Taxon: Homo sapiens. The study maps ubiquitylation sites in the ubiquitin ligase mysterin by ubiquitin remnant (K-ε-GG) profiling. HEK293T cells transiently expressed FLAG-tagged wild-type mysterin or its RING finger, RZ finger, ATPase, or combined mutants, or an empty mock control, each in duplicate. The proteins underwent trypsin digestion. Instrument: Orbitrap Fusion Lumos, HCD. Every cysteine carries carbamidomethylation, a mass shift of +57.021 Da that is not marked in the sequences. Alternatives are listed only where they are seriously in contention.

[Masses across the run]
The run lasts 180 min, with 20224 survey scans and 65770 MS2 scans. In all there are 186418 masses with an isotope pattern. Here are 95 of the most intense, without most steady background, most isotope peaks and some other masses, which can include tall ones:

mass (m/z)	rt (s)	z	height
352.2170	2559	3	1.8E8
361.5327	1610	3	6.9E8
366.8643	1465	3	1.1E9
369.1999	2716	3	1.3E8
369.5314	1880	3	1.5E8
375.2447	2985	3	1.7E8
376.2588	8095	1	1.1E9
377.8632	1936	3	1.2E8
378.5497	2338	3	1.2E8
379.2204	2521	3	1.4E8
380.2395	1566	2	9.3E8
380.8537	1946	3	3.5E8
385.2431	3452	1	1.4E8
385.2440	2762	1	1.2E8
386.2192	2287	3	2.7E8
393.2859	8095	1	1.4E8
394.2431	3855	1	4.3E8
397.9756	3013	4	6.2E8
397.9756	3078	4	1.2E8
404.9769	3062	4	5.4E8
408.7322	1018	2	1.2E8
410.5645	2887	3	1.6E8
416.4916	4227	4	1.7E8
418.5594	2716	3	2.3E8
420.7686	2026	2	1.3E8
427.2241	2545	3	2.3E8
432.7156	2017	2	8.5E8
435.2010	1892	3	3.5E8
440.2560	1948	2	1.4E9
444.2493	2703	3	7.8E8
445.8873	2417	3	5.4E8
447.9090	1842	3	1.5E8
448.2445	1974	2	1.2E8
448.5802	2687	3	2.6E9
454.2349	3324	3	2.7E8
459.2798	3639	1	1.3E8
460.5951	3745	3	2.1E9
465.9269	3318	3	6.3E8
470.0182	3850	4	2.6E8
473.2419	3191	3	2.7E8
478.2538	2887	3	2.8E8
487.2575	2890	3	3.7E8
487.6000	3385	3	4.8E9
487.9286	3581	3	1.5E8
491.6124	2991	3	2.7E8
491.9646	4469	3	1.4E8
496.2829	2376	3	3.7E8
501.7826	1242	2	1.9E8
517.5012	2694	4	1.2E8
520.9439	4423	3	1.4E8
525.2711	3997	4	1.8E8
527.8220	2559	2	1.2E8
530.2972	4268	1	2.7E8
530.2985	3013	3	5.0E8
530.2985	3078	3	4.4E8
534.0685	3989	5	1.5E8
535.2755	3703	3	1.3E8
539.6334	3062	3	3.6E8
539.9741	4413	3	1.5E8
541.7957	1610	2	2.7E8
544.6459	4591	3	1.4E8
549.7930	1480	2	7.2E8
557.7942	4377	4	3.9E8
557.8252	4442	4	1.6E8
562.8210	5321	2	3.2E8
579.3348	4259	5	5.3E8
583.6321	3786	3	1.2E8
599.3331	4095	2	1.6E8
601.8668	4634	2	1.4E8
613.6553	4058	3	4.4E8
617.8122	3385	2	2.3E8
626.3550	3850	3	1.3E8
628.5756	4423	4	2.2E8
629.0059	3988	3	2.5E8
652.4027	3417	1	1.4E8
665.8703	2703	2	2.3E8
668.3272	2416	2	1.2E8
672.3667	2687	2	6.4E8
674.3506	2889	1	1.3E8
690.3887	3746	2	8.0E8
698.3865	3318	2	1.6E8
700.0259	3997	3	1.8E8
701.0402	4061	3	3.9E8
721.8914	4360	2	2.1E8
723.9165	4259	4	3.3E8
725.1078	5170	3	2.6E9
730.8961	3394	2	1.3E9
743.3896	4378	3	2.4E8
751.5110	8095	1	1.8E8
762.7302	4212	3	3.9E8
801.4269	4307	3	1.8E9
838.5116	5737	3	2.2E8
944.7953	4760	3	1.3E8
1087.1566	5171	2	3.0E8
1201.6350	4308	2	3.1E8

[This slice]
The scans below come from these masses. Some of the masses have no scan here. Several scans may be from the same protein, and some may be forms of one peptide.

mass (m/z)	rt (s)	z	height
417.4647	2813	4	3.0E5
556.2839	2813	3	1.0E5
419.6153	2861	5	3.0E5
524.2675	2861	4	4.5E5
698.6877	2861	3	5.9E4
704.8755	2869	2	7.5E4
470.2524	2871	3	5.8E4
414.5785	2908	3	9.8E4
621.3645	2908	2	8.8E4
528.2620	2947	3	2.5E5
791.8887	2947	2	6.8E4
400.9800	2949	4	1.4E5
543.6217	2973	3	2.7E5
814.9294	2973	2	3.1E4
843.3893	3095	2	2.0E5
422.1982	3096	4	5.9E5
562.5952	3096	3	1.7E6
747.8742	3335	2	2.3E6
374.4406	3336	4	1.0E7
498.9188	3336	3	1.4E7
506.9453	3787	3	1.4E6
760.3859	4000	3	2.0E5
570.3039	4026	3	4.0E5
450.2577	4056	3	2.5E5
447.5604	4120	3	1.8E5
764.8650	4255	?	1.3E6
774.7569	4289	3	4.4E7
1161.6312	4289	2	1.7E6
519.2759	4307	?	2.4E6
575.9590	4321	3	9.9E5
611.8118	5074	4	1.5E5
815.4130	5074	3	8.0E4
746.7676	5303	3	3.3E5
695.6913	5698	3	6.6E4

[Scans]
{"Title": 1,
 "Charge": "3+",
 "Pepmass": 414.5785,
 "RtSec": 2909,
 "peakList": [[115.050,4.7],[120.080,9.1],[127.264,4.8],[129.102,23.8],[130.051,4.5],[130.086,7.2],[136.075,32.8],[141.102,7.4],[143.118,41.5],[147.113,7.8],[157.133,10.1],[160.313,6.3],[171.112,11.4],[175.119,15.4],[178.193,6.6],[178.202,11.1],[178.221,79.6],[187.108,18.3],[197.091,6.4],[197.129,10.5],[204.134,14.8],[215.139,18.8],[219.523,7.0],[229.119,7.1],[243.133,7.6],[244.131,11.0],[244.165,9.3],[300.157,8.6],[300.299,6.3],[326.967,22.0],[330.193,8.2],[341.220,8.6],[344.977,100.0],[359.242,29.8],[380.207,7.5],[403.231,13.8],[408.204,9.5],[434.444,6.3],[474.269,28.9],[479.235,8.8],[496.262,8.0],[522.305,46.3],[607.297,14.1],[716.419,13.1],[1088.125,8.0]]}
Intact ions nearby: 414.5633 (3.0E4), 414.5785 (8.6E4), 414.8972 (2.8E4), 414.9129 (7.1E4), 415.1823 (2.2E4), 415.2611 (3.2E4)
Interpreted peaks:
  147.11 y(1) +K
  204.13 y(2) +G
  403.23 y(4) +AQ
  474.27 y(5) +A
  716.42 y(6) +K(+114.04)
  171.11 b(2) +AV
  300.16 b(3) +E
  129.10 y(1)-H2O
  130.09 y(1)-NH3
  187.11 y(2)-NH3
  143.12 a(2)
Best match: AVELLK(+114.04)AAQGK
Reliability: almost certain, 99%
Next best: -
Protein: Protein lin-7 homolog C (LIN7C, Q9NUP9)
Probably co-isolated: GGGHVAQIYAIR (3+, m/z 414.56): b(2) 115.05, y(1) 175.12, y(3) 359.24, b(6) 479.24, y(4) 522.31, b(7) 607.30

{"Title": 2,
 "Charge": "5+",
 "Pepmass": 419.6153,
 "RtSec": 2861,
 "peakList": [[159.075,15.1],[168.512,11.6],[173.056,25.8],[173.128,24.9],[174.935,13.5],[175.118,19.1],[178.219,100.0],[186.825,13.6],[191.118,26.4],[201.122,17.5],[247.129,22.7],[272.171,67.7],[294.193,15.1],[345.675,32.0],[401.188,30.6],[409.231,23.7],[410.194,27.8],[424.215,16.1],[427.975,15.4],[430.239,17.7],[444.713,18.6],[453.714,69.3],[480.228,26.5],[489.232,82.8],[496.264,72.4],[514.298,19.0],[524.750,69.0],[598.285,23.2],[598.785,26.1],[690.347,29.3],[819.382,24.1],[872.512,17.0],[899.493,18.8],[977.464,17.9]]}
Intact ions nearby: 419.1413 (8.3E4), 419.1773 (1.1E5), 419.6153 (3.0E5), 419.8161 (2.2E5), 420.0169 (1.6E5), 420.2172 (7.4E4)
Interpreted peaks:
  175.12 y(1) +R
  272.17 y(2) +P
  409.23 y(3) +H
  496.26 y(4) +S
  690.35 y(6) +GH
  345.68 y(6)++
  819.38 y(7) +E
  410.19 y(7)++
  453.71 y(8)++ +S
  977.46 y(9) +A
  489.23 y(9)++
  524.75 y(10)++ +A
  598.29 y(11)++ +F
  899.49 b(9)
  401.19 y(7)-H2O++
  444.71 y(8)-H2O++
  480.23 y(9)-H2O++
  159.08 int AS
  173.13 int TV-CO
  201.12 int TV
  514.30 int K(+114.04)ATV
  598.79 y(11)++ 13C
Best match: ATAK(+114.04)ATVAAFAASEGHSHPR
Reliability: almost certain, 99%
Next best: -
Protein: Protein lin-7 homolog C (LIN7C, Q9NUP9) (or a close relative)

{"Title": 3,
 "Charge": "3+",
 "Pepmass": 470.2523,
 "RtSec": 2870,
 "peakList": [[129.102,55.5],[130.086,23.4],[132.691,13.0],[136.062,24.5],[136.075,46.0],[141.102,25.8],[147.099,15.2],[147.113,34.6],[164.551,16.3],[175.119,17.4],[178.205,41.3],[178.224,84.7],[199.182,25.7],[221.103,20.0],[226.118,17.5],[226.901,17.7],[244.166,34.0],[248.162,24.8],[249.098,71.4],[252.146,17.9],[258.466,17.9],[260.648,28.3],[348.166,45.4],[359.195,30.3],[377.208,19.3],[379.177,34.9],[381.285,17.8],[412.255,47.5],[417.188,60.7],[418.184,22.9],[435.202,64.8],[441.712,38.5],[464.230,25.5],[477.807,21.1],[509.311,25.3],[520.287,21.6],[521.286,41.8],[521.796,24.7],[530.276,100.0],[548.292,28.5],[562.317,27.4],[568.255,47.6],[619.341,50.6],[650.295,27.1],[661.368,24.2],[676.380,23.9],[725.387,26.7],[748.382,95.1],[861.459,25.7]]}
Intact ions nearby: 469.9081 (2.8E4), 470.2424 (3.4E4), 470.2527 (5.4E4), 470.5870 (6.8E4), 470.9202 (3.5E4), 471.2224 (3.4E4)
Interpreted peaks:
  147.11 y(1) +K
  248.16 y(2) +T
  377.21 y(3) +E
  619.34 y(4) +K(+114.04)
  748.38 y(5) +E
  861.46 y(6) +I
  249.10 b(2) +(-17.03)-QH
  348.17 b(3) +V
  435.20 b(4) +S
  548.29 b(5) +I
  661.37 b(6) +I
  129.10 y(1)-H2O
  130.09 y(1)-NH3
  359.20 y(3)-H2O
  417.19 b(4)-H2O
  530.28 b(5)-H2O
  221.10 a(2)
  520.29 a(5)
Best match: (-17.03)-QHVSIIEK(+114.04)ETK
Reliability: almost certain, 99%
Next best: -
Protein: Lanosterol 14-alpha demethylase (CYP51A1, Q16850)

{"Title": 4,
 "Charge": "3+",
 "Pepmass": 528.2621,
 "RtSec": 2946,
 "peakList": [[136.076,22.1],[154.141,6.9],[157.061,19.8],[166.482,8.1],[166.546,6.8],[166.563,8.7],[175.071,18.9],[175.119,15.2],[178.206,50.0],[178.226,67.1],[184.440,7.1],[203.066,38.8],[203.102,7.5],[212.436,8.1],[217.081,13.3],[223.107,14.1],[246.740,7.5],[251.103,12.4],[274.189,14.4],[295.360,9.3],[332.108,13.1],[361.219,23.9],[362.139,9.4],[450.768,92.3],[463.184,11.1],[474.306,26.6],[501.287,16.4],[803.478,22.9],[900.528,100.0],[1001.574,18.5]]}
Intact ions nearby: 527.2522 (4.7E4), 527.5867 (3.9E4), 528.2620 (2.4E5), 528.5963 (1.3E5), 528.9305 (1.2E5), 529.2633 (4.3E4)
Interpreted peaks:
  175.12 y(1) +R
  274.19 y(2) +V
  361.22 y(3) +S
  474.31 y(4) +I
  803.48 y(6) +SK(+114.04)
  900.53 y(7) +P
  450.77 y(7)++
  1001.57 y(8) +T
  501.29 y(8)++
  203.07 b(2) +SD
  332.11 b(3) +E
  175.07 a(2)
  217.08 int ES
  223.11 int SY-CO
  251.10 int SY
  136.08 Imm-Y
Best match: SDESYTPSK(+114.04)ISVR
Reliability: almost certain, 99%
Next best: -
Protein: Anaphase-promoting complex subunit 10 (ANAPC10, Q9UM13)

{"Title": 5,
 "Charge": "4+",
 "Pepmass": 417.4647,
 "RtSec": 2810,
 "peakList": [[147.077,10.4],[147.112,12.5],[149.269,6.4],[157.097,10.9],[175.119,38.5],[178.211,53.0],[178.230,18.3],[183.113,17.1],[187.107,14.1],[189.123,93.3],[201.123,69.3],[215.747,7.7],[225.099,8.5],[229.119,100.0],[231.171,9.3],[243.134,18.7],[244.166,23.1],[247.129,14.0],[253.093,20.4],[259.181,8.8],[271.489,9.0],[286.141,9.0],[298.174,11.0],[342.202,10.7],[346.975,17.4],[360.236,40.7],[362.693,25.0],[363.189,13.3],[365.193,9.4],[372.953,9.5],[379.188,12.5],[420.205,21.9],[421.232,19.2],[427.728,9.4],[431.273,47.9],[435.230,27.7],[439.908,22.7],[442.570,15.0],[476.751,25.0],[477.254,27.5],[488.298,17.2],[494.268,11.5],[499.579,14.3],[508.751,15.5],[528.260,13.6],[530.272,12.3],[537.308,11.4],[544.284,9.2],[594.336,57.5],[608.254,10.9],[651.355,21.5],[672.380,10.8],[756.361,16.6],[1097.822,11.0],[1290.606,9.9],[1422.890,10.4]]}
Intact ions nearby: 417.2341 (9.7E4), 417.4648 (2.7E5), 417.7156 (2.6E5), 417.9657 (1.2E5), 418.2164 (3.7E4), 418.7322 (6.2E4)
Interpreted peaks:
  175.12 y(1) +R
  488.30 y(3) +AK(+114.04)
  651.36 y(4) +Y
  229.12 b(2) +LD
  494.27 b(4) +HK
  756.36 b(6) +FD
  435.23 b(7)++ +L
  508.75 b(8)++ +M(+15.99)
  477.25 b(4)-NH3
  201.12 a(2)
  528.26 int DHKF
Best match: LDHKFDLM(+15.99)YAK(+114.04)R
Reliability: almost certain, 99%
Next best: -
Protein: Tubulin alpha-1A chain (TUBA1A, Q71U36) (or a close relative)

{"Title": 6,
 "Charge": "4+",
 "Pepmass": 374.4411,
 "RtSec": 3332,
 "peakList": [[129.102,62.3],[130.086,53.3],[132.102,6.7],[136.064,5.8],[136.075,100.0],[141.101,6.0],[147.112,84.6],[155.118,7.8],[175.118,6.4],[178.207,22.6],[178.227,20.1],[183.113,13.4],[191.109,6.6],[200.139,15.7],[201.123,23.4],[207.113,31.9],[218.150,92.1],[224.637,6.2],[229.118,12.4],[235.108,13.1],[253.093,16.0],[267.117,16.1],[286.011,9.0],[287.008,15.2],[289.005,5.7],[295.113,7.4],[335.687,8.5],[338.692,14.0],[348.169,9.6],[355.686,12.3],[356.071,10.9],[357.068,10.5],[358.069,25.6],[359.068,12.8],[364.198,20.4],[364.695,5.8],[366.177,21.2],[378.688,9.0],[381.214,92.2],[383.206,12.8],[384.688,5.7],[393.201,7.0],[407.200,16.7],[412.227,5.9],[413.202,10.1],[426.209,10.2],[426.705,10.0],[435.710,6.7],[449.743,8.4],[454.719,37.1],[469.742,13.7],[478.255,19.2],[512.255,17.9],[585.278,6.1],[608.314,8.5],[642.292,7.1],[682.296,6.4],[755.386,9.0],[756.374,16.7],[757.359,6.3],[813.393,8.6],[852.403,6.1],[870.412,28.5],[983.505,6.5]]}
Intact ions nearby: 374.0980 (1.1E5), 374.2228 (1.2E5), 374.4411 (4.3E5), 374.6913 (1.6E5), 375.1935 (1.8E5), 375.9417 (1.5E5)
Interpreted peaks:
  147.11 y(1) +K
  218.15 y(2) +A
  381.21 y(3) +Y
  191.11 y(3)++
  512.26 y(4) +M
  229.12 b(2) +LD
  366.18 b(3) +H
  608.31 b(4) +K(+114.04)
  755.39 b(5) +F
  870.41 b(6) +D
  435.71 b(6)++
  983.51 b(7) +L
  129.10 y(1)-H2O
  130.09 y(1)-NH3
  200.14 y(2)-H2O
  348.17 b(3)-H2O
  852.40 b(6)-H2O
  426.71 b(6)-H2O++
  201.12 a(2)
  207.11 int YA-CO
  235.11 int YA
  253.09 int DH
  267.12 int MY-CO
  295.11 int MY
  136.08 Imm-Y
Best match: LDHK(+114.04)FDLMYAK
Reliability: almost certain, 99%
Next best: -
Protein: Tubulin alpha-1A chain (TUBA1A, Q71U36) (or a close relative)

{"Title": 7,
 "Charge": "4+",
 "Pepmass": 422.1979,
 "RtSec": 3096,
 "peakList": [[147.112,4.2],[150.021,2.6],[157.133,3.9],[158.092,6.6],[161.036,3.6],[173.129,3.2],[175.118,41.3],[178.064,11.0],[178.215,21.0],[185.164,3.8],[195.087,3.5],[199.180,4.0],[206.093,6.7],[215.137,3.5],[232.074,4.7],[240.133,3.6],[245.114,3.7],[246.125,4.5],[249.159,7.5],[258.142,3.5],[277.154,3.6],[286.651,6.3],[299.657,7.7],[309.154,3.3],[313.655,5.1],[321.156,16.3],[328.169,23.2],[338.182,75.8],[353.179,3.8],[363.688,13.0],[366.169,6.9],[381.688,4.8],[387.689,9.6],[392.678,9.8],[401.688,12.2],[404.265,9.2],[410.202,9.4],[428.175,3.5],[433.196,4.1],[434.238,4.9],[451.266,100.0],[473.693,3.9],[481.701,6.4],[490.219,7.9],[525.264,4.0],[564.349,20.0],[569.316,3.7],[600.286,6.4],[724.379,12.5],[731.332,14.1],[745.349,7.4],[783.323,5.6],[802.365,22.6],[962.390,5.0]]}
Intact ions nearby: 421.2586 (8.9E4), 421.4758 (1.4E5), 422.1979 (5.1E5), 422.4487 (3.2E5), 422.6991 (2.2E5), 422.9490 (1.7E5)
Interpreted peaks:
  175.12 y(1) +R
  338.18 y(2) +Y
  451.27 y(3) +L
  564.35 y(4) +L
  724.38 y(5) +C
  195.09 b(2) +HG
  600.29 b(4) +K(+114.04)Y
  731.33 b(5) +M
  366.17 b(5)++
  802.37 b(6) +A
  401.69 b(6)++
  962.39 b(7) +C
  481.70 b(7)++
  158.09 y(1)-NH3
  321.16 y(2)-NH3
  434.24 y(3)-NH3
  392.68 b(6)-H2O++
  232.07 int AC
  249.16 int LY-CO
  277.15 int LY
Best match: HGK(+114.04)YMACCLLYR
Reliability: almost certain, 99%
Next best: -
Protein: Tubulin alpha-1A chain (TUBA1A, Q71U36) (or a close relative)

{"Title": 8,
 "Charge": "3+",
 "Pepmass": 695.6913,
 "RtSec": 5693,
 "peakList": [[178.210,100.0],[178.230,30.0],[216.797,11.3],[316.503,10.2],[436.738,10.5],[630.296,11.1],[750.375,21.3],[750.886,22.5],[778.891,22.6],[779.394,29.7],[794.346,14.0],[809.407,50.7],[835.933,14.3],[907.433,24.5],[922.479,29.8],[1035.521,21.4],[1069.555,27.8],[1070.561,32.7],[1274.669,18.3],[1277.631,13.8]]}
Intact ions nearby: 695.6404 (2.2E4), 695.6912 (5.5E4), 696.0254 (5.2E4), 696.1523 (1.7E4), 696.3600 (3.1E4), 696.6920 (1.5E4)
Interpreted peaks:
  809.41 y(6)
  922.48 y(7) +L
  1069.56 y(8) +F
  750.38 y(12)++
  778.89 y(13)++ +G
  779.39 b(15)-H2O++
  1070.56 y(8) 13C
Best match: GASSLLGPEGFFLGK(+114.04)MGFR
Reliability: highly likely, 90%
Next best: -
Protein: Carbohydrate deacetylase (YDJC, A8MPS7)

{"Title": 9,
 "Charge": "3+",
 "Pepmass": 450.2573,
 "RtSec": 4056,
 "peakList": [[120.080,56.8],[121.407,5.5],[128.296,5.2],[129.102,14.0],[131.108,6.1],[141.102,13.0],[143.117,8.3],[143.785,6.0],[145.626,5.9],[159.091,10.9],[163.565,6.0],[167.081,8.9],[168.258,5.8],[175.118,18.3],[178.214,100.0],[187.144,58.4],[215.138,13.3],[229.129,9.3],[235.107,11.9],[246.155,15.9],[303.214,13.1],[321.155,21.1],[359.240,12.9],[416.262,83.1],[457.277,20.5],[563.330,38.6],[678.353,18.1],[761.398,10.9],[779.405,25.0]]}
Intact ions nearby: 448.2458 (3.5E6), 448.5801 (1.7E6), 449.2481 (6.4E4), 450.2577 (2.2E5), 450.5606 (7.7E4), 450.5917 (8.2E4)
Interpreted peaks:
  175.12 y(1) +R
  246.16 y(2) +A
  359.24 y(3) +L
  416.26 y(4) +G
  563.33 y(5) +F
  678.35 y(6) +D
  779.41 y(7) +T
  215.14 b(2) +TL
  457.28 b(3) +K(+114.04)
  229.13 y(2)-NH3
  761.40 y(7)-H2O
  187.14 a(2)
  120.08 Imm-F
Best match: TLK(+114.04)ITDFGLAR
Reliability: almost certain, 99%
Next best: -
Protein: Mitogen-activated protein kinase kinase kinase 21 (MAP3K21, Q5TCX8) (or a close relative)

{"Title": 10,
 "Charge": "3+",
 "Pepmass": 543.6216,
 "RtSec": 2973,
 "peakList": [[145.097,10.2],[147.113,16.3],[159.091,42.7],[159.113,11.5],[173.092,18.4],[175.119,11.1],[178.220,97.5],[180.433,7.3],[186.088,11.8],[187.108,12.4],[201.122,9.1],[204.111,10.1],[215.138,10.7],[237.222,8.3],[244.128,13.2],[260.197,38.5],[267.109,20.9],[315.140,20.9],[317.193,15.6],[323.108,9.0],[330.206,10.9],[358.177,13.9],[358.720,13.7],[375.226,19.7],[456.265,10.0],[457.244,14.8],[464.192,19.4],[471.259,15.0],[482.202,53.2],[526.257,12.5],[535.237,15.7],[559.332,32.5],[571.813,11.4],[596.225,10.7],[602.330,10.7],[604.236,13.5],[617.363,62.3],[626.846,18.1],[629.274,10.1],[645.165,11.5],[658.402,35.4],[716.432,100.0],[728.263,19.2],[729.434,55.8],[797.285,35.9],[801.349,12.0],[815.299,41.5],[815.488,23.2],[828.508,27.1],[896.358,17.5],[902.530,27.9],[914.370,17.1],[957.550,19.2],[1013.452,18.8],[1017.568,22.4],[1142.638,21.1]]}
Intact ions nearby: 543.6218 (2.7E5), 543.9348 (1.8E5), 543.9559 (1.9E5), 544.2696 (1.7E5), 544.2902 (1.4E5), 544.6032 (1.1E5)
Interpreted peaks:
  175.12 y(1) +R
  317.19 y(3) +AA
  559.33 y(4) +K(+114.04)
  658.40 y(5) +V
  729.43 y(6) +A
  828.51 y(7) +V
  957.55 y(8) +E
  1142.64 y(10) +GQ
  571.81 y(10)++
  173.09 b(2) +AT
  801.35 b(7)
  626.85 y(11)-H2O++
  145.10 a(2)
  159.09 Imm-W
Best match: ATWQGQEVAVK(+114.04)AAR
Reliability: almost certain, 99%
Next best: -
Protein: Mitogen-activated protein kinase kinase kinase 21 (MAP3K21, Q5TCX8)

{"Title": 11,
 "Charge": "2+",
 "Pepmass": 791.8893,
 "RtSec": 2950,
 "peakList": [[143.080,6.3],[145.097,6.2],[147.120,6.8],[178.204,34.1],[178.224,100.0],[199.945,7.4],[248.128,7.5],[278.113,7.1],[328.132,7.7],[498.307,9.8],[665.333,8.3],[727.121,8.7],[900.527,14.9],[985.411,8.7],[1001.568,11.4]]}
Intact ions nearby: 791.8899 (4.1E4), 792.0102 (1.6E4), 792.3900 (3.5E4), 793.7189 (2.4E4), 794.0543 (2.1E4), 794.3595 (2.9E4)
Interpreted peaks:
  900.53 y(7)
  1001.57 y(8) +T
Best match: SDESYTPSK(+114.04)ISVR
Reliability: about even, 60%
Next best: -
Protein: Anaphase-promoting complex subunit 10 (ANAPC10, Q9UM13), if the peptide is right

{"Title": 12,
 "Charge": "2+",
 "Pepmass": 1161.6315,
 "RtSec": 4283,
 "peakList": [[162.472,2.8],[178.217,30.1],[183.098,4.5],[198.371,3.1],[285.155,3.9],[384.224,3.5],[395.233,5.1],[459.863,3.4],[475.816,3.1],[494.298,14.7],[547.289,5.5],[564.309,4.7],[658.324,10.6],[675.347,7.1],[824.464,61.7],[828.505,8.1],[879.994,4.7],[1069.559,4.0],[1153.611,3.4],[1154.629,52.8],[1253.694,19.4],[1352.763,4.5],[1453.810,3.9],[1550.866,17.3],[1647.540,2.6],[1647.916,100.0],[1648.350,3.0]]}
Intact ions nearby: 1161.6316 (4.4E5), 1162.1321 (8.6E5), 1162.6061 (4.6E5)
Interpreted peaks:
  828.51 y(6)
  1154.63 y(10)
  1253.69 y(11) +V
  1352.76 y(12) +V
  1453.81 y(13) +T
  1550.87 y(14) +P
  1647.92 y(15) +P
  824.46 y(15)++
  384.22 b(4)
  547.29 b(5) +Y
  675.35 b(6) +Q
  1069.56 b(10)
  658.32 b(6)-NH3
  285.16 int GIN
  494.30 int PPTVV
Best match: VGINYQPPTVVPGGDLAK(+114.04)VQR
Reliability: highly likely, 90%
Next best: -
Protein: Tubulin alpha-1A chain (TUBA1A, Q71U36) (or a close relative)

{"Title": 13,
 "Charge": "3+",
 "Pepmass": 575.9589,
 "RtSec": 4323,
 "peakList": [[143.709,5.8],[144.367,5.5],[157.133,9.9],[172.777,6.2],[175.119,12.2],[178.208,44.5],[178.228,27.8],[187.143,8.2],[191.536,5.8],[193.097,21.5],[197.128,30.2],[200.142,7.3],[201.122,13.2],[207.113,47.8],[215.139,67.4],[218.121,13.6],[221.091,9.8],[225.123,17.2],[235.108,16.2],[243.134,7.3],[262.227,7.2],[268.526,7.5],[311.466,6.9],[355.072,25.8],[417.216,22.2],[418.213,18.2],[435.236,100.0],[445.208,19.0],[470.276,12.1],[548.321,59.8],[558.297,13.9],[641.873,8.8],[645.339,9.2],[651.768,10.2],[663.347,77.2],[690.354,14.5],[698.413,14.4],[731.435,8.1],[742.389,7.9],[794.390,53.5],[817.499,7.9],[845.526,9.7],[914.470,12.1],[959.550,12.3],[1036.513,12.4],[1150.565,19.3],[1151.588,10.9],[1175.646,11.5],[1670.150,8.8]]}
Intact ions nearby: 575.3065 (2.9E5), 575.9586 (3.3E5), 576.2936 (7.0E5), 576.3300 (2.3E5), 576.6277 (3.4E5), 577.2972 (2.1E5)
Interpreted peaks:
  175.12 y(1) +R
  435.24 y(3) +PY
  218.12 y(3)++
  548.32 y(4) +L
  663.35 y(5) +D
  794.39 y(6) +M
  1036.51 y(7) +K(+114.04)
  1150.57 y(8) +N
  243.13 b(2) +EL
  690.35 b(6)
  418.21 y(3)-NH3
  645.34 y(5)-H2O
  225.12 b(2)-H2O
  445.21 b(4)-H2O
  558.30 b(5)-H2O
  914.47 b(7)-H2O
  215.14 a(2)
  193.10 int GY-CO
  221.09 int GY
  470.28 int LNK(+114.04)
Best match: ELGYLNK(+114.04)MDLPYR
Reliability: almost certain, 99%
Next best: -
Protein: TRAF-interacting protein with FHA domain-containing protein A (TIFA, Q96CG3)

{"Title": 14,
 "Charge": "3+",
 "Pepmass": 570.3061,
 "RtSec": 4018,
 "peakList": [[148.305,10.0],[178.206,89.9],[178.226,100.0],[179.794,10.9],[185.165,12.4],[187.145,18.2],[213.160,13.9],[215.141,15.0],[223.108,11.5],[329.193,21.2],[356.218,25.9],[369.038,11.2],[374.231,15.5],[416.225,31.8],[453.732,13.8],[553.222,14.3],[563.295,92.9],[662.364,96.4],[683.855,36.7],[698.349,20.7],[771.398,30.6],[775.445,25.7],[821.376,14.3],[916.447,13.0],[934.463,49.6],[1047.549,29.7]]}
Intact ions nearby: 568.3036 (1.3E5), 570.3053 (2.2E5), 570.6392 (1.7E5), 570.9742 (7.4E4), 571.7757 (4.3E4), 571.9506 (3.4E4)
Interpreted peaks:
  329.19 y(3) +GPR
  416.23 y(4) +S
  563.30 y(5) +F
  662.36 y(6) +V
  775.45 y(7) +I
  771.40 b(6)
  934.46 b(7) +Y
  1047.55 b(8) +I
  916.45 b(7)-H2O
  185.17 int IV-CO
  213.16 int IV
Best match: TK(+114.04)EQLGYIVFSGPR
Reliability: highly likely, 90%
Next best: -
Protein: Insulin-degrading enzyme (IDE, P14735)

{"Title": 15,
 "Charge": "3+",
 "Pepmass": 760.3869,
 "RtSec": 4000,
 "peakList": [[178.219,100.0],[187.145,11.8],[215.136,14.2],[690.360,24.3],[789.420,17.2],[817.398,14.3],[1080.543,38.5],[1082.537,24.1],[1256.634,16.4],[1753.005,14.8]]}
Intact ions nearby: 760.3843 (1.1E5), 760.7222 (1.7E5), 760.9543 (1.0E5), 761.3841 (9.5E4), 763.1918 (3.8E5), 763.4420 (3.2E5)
Interpreted peaks:
  690.36 y(5)
  789.42 y(6) +V
  1080.54 y(9) +GYA
  1256.63 b(14)
  1082.54 b(12)-H2O
Best match: LPAVSSVACGASVGYAVTK(+114.04)DGR
Reliability: about even, 60%
Next best: -
Protein: Regulator of chromosome condensation (RCC1, P18754), if the peptide is right

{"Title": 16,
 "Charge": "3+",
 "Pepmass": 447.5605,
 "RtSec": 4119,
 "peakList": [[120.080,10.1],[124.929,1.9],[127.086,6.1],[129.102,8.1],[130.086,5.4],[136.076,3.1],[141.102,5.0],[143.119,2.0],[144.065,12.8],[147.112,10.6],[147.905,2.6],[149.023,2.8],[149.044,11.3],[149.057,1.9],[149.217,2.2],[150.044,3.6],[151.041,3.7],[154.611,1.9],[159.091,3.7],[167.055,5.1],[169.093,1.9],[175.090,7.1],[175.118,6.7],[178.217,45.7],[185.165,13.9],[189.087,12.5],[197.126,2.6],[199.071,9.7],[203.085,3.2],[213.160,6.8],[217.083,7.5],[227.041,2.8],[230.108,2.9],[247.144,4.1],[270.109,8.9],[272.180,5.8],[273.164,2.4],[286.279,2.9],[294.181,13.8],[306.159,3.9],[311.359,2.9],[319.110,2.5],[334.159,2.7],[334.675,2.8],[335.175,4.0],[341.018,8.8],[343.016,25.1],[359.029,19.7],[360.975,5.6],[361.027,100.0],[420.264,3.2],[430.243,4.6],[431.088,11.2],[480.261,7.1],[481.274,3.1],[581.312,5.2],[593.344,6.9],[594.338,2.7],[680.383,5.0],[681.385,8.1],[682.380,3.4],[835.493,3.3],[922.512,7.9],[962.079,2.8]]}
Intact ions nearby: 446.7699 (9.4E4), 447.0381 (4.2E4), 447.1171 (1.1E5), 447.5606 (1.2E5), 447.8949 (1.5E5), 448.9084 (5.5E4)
Interpreted peaks:
  147.11 y(1) +K
  294.18 y(2) +F
  480.26 y(3) +W
  593.34 y(4) +L
  835.49 y(5) +K(+114.04)
  922.51 y(6) +S
  217.08 b(2) +DT
  129.10 y(1)-H2O
  130.09 y(1)-NH3
  199.07 b(2)-H2O
  270.11 b(3)-H2O
  189.09 a(2)
  120.08 Imm-F
  159.09 Imm-W
Best match: DTAMSK(+114.04)LWFK
Reliability: almost certain, 99%
Next best: -
Protein: Insulin-degrading enzyme (IDE, P14735)

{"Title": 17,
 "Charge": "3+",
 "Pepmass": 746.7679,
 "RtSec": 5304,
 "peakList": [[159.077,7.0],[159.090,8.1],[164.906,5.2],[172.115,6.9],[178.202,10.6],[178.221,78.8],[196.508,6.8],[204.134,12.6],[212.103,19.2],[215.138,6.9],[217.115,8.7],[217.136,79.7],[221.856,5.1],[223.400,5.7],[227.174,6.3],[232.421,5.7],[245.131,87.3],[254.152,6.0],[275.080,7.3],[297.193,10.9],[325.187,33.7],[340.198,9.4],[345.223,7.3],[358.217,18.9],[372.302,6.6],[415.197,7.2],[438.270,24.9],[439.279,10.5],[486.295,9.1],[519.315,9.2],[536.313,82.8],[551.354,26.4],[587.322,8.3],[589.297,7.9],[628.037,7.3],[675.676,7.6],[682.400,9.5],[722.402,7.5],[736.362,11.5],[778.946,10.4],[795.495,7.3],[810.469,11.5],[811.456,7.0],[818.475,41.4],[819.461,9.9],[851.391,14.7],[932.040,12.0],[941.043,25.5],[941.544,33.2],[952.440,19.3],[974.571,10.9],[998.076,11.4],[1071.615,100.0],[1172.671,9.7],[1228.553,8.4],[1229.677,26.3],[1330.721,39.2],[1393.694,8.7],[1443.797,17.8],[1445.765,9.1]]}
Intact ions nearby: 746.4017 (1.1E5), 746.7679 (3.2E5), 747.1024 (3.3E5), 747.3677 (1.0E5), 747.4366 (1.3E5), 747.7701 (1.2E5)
Interpreted peaks:
  204.13 y(2) +GK
  519.32 y(5) +TTL
  818.48 y(7) +GK(+114.04)
  974.57 y(9) +GV
  1071.62 y(10) +P
  536.31 y(10)++
  1172.67 y(11) +T
  1229.68 y(12) +G
  1330.72 y(13) +T
  1443.80 y(14) +L
  722.40 y(14)++
  778.95 y(15)++ +L
  941.04 y(18)++ +PNI
  245.13 b(2) +ML
  358.22 b(3) +L
  682.40 b(6) +PNI
  795.50 b(7) +L
  932.04 y(18)-H2O++
  217.14 a(2)
  159.08 int TG
  212.10 int PN
  215.14 int LT
  227.17 int LL
  254.15 int PGV
  325.19 int LPN
  438.27 int LLPN
  551.35 int PNILL
  941.54 y(18)++ 13C
Best match: MLLPNILLTGTPGVGK(+114.04)TTLGK
Reliability: almost certain, 99%
Next best: -
Protein: Adenylate kinase isoenzyme 6 (AK6, Q9Y3D8)

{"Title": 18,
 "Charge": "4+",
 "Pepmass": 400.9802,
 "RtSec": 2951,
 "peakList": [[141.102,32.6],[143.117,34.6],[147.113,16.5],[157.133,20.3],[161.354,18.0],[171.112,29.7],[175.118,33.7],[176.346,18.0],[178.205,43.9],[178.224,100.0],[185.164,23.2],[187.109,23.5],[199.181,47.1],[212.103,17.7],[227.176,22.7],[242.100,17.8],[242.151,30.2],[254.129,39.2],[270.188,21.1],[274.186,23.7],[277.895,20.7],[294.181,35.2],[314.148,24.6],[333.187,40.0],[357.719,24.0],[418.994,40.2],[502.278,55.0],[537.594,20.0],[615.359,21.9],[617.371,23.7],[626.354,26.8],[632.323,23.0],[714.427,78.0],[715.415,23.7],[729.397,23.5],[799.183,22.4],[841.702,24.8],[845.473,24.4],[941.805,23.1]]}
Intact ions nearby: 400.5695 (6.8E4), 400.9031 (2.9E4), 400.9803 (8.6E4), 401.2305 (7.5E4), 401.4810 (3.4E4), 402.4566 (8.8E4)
Interpreted peaks:
  147.11 y(1) +K
  294.18 y(2) +F
  502.28 y(4) +AH
  729.40 y(6) +NI
  615.36 b(4)
Best match: K(+114.04)MLKSGLNIAHFK
Reliability: more likely than not, 70%
Next best: KMLK(+114.04)SGLNIAHFK (less likely, 20%)
Protein: Lanosterol 14-alpha demethylase (CYP51A1, Q16850)

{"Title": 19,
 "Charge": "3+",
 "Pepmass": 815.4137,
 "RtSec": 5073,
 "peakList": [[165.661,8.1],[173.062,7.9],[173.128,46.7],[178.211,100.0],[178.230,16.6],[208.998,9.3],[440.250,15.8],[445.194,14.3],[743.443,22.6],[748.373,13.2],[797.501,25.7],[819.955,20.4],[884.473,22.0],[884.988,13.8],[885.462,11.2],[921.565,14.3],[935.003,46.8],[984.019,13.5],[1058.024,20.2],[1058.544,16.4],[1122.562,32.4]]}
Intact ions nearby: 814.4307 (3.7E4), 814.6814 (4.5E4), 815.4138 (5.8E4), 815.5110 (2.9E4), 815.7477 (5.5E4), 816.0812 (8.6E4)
Interpreted peaks:
  921.57 y(8)
  819.96 y(13)++
  884.47 y(14)++ +E
  935.00 y(15)++ +T
  1058.02 y(17)++ +DM
  1122.56 y(18)++ +E
  445.19 b(4)
  173.13 a(2)
Best match: SIEDMTEEAFQK(+114.04)HIQALAIR
Reliability: highly likely, 90%
Next best: -
Protein: Insulin-degrading enzyme (IDE, P14735)

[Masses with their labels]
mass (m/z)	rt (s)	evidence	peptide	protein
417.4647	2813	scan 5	LDHKFDLM(+15.99)YAK(+114.04)R	TUBA1A (or a close relative)
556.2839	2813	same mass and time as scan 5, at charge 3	LDHKFDLM(+15.99)YAK(+114.04)R	TUBA1A (or a close relative)
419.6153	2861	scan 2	ATAK(+114.04)ATVAAFAASEGHSHPR	LIN7C (or a close relative)
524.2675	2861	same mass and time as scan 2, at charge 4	ATAK(+114.04)ATVAAFAASEGHSHPR	LIN7C (or a close relative)
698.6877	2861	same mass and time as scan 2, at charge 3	ATAK(+114.04)ATVAAFAASEGHSHPR	LIN7C (or a close relative)
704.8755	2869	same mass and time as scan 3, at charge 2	(-17.03)-QHVSIIEK(+114.04)ETK	CYP51A1
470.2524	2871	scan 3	(-17.03)-QHVSIIEK(+114.04)ETK	CYP51A1
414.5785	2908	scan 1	AVELLK(+114.04)AAQGK	LIN7C
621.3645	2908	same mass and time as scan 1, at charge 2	AVELLK(+114.04)AAQGK	LIN7C
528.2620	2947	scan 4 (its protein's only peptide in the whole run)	SDESYTPSK(+114.04)ISVR	ANAPC10 (rests on one peptide)
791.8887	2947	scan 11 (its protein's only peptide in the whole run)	SDESYTPSK(+114.04)ISVR (uncertain)	ANAPC10, if the peptide is right (rests on one peptide)
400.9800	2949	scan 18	K(+114.04)MLKSGLNIAHFK (site uncertain)	CYP51A1
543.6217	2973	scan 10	ATWQGQEVAVK(+114.04)AAR	MAP3K21
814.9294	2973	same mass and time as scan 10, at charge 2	ATWQGQEVAVK(+114.04)AAR	MAP3K21
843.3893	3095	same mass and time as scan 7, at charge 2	HGK(+114.04)YMACCLLYR	TUBA1A (or a close relative)
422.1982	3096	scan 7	HGK(+114.04)YMACCLLYR	TUBA1A (or a close relative)
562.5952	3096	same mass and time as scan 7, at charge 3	HGK(+114.04)YMACCLLYR	TUBA1A (or a close relative)
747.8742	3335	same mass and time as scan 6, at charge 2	LDHK(+114.04)FDLMYAK	TUBA1A (or a close relative)
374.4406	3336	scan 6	LDHK(+114.04)FDLMYAK	TUBA1A (or a close relative)
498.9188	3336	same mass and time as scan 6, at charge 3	LDHK(+114.04)FDLMYAK	TUBA1A (or a close relative)
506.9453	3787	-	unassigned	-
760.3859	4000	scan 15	LPAVSSVACGASVGYAVTK(+114.04)DGR (uncertain)	RCC1, if the peptide is right
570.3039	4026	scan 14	TK(+114.04)EQLGYIVFSGPR	IDE
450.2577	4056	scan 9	TLK(+114.04)ITDFGLAR	MAP3K21 (or a close relative)
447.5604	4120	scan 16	DTAMSK(+114.04)LWFK	IDE
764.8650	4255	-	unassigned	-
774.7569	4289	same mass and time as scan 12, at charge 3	VGINYQPPTVVPGGDLAK(+114.04)VQR	TUBA1A (or a close relative)
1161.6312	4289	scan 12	VGINYQPPTVVPGGDLAK(+114.04)VQR	TUBA1A (or a close relative)
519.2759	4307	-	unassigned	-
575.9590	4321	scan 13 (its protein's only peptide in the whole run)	ELGYLNK(+114.04)MDLPYR	TIFA (rests on one peptide)
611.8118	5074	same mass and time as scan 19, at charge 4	SIEDMTEEAFQK(+114.04)HIQALAIR	IDE
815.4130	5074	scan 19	SIEDMTEEAFQK(+114.04)HIQALAIR	IDE
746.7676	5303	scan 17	MLLPNILLTGTPGVGK(+114.04)TTLGK	AK6
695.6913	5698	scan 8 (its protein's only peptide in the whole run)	GASSLLGPEGFFLGK(+114.04)MGFR	YDJC (rests on one peptide)

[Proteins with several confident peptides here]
- Scans 1 and 2: 2 peptides of Protein lin-7 homolog C (LIN7C, Q9NUP9). These scans cover residues 73-92 and 156-166 of its 197 residues. 1 of the peptides could also come from a close relative.
- Scans 3 and 18: 2 peptides of Lanosterol 14-alpha demethylase (CYP51A1, Q16850). These scans cover residues 163-186 of its 509 residues.
- Scans 5, 6, 7 and 12: 4 peptides of Tubulin alpha-1A chain (TUBA1A, Q71U36). These scans cover residues 309-320, 353-373 and 391-402 of its 451 residues. Each could also come from a close relative.
- Scans 9 and 10: 2 peptides of Mitogen-activated protein kinase kinase kinase 21 (MAP3K21, Q5TCX8). These scans cover residues 141-154 and 284-294 of its 1036 residues. 1 of the peptides could also come from a close relative.
- Scans 14, 16 and 19: 3 peptides of Insulin-degrading enzyme (IDE, P14735). These scans cover residues 553-562, 825-838 and 873-892 of its 1019 residues.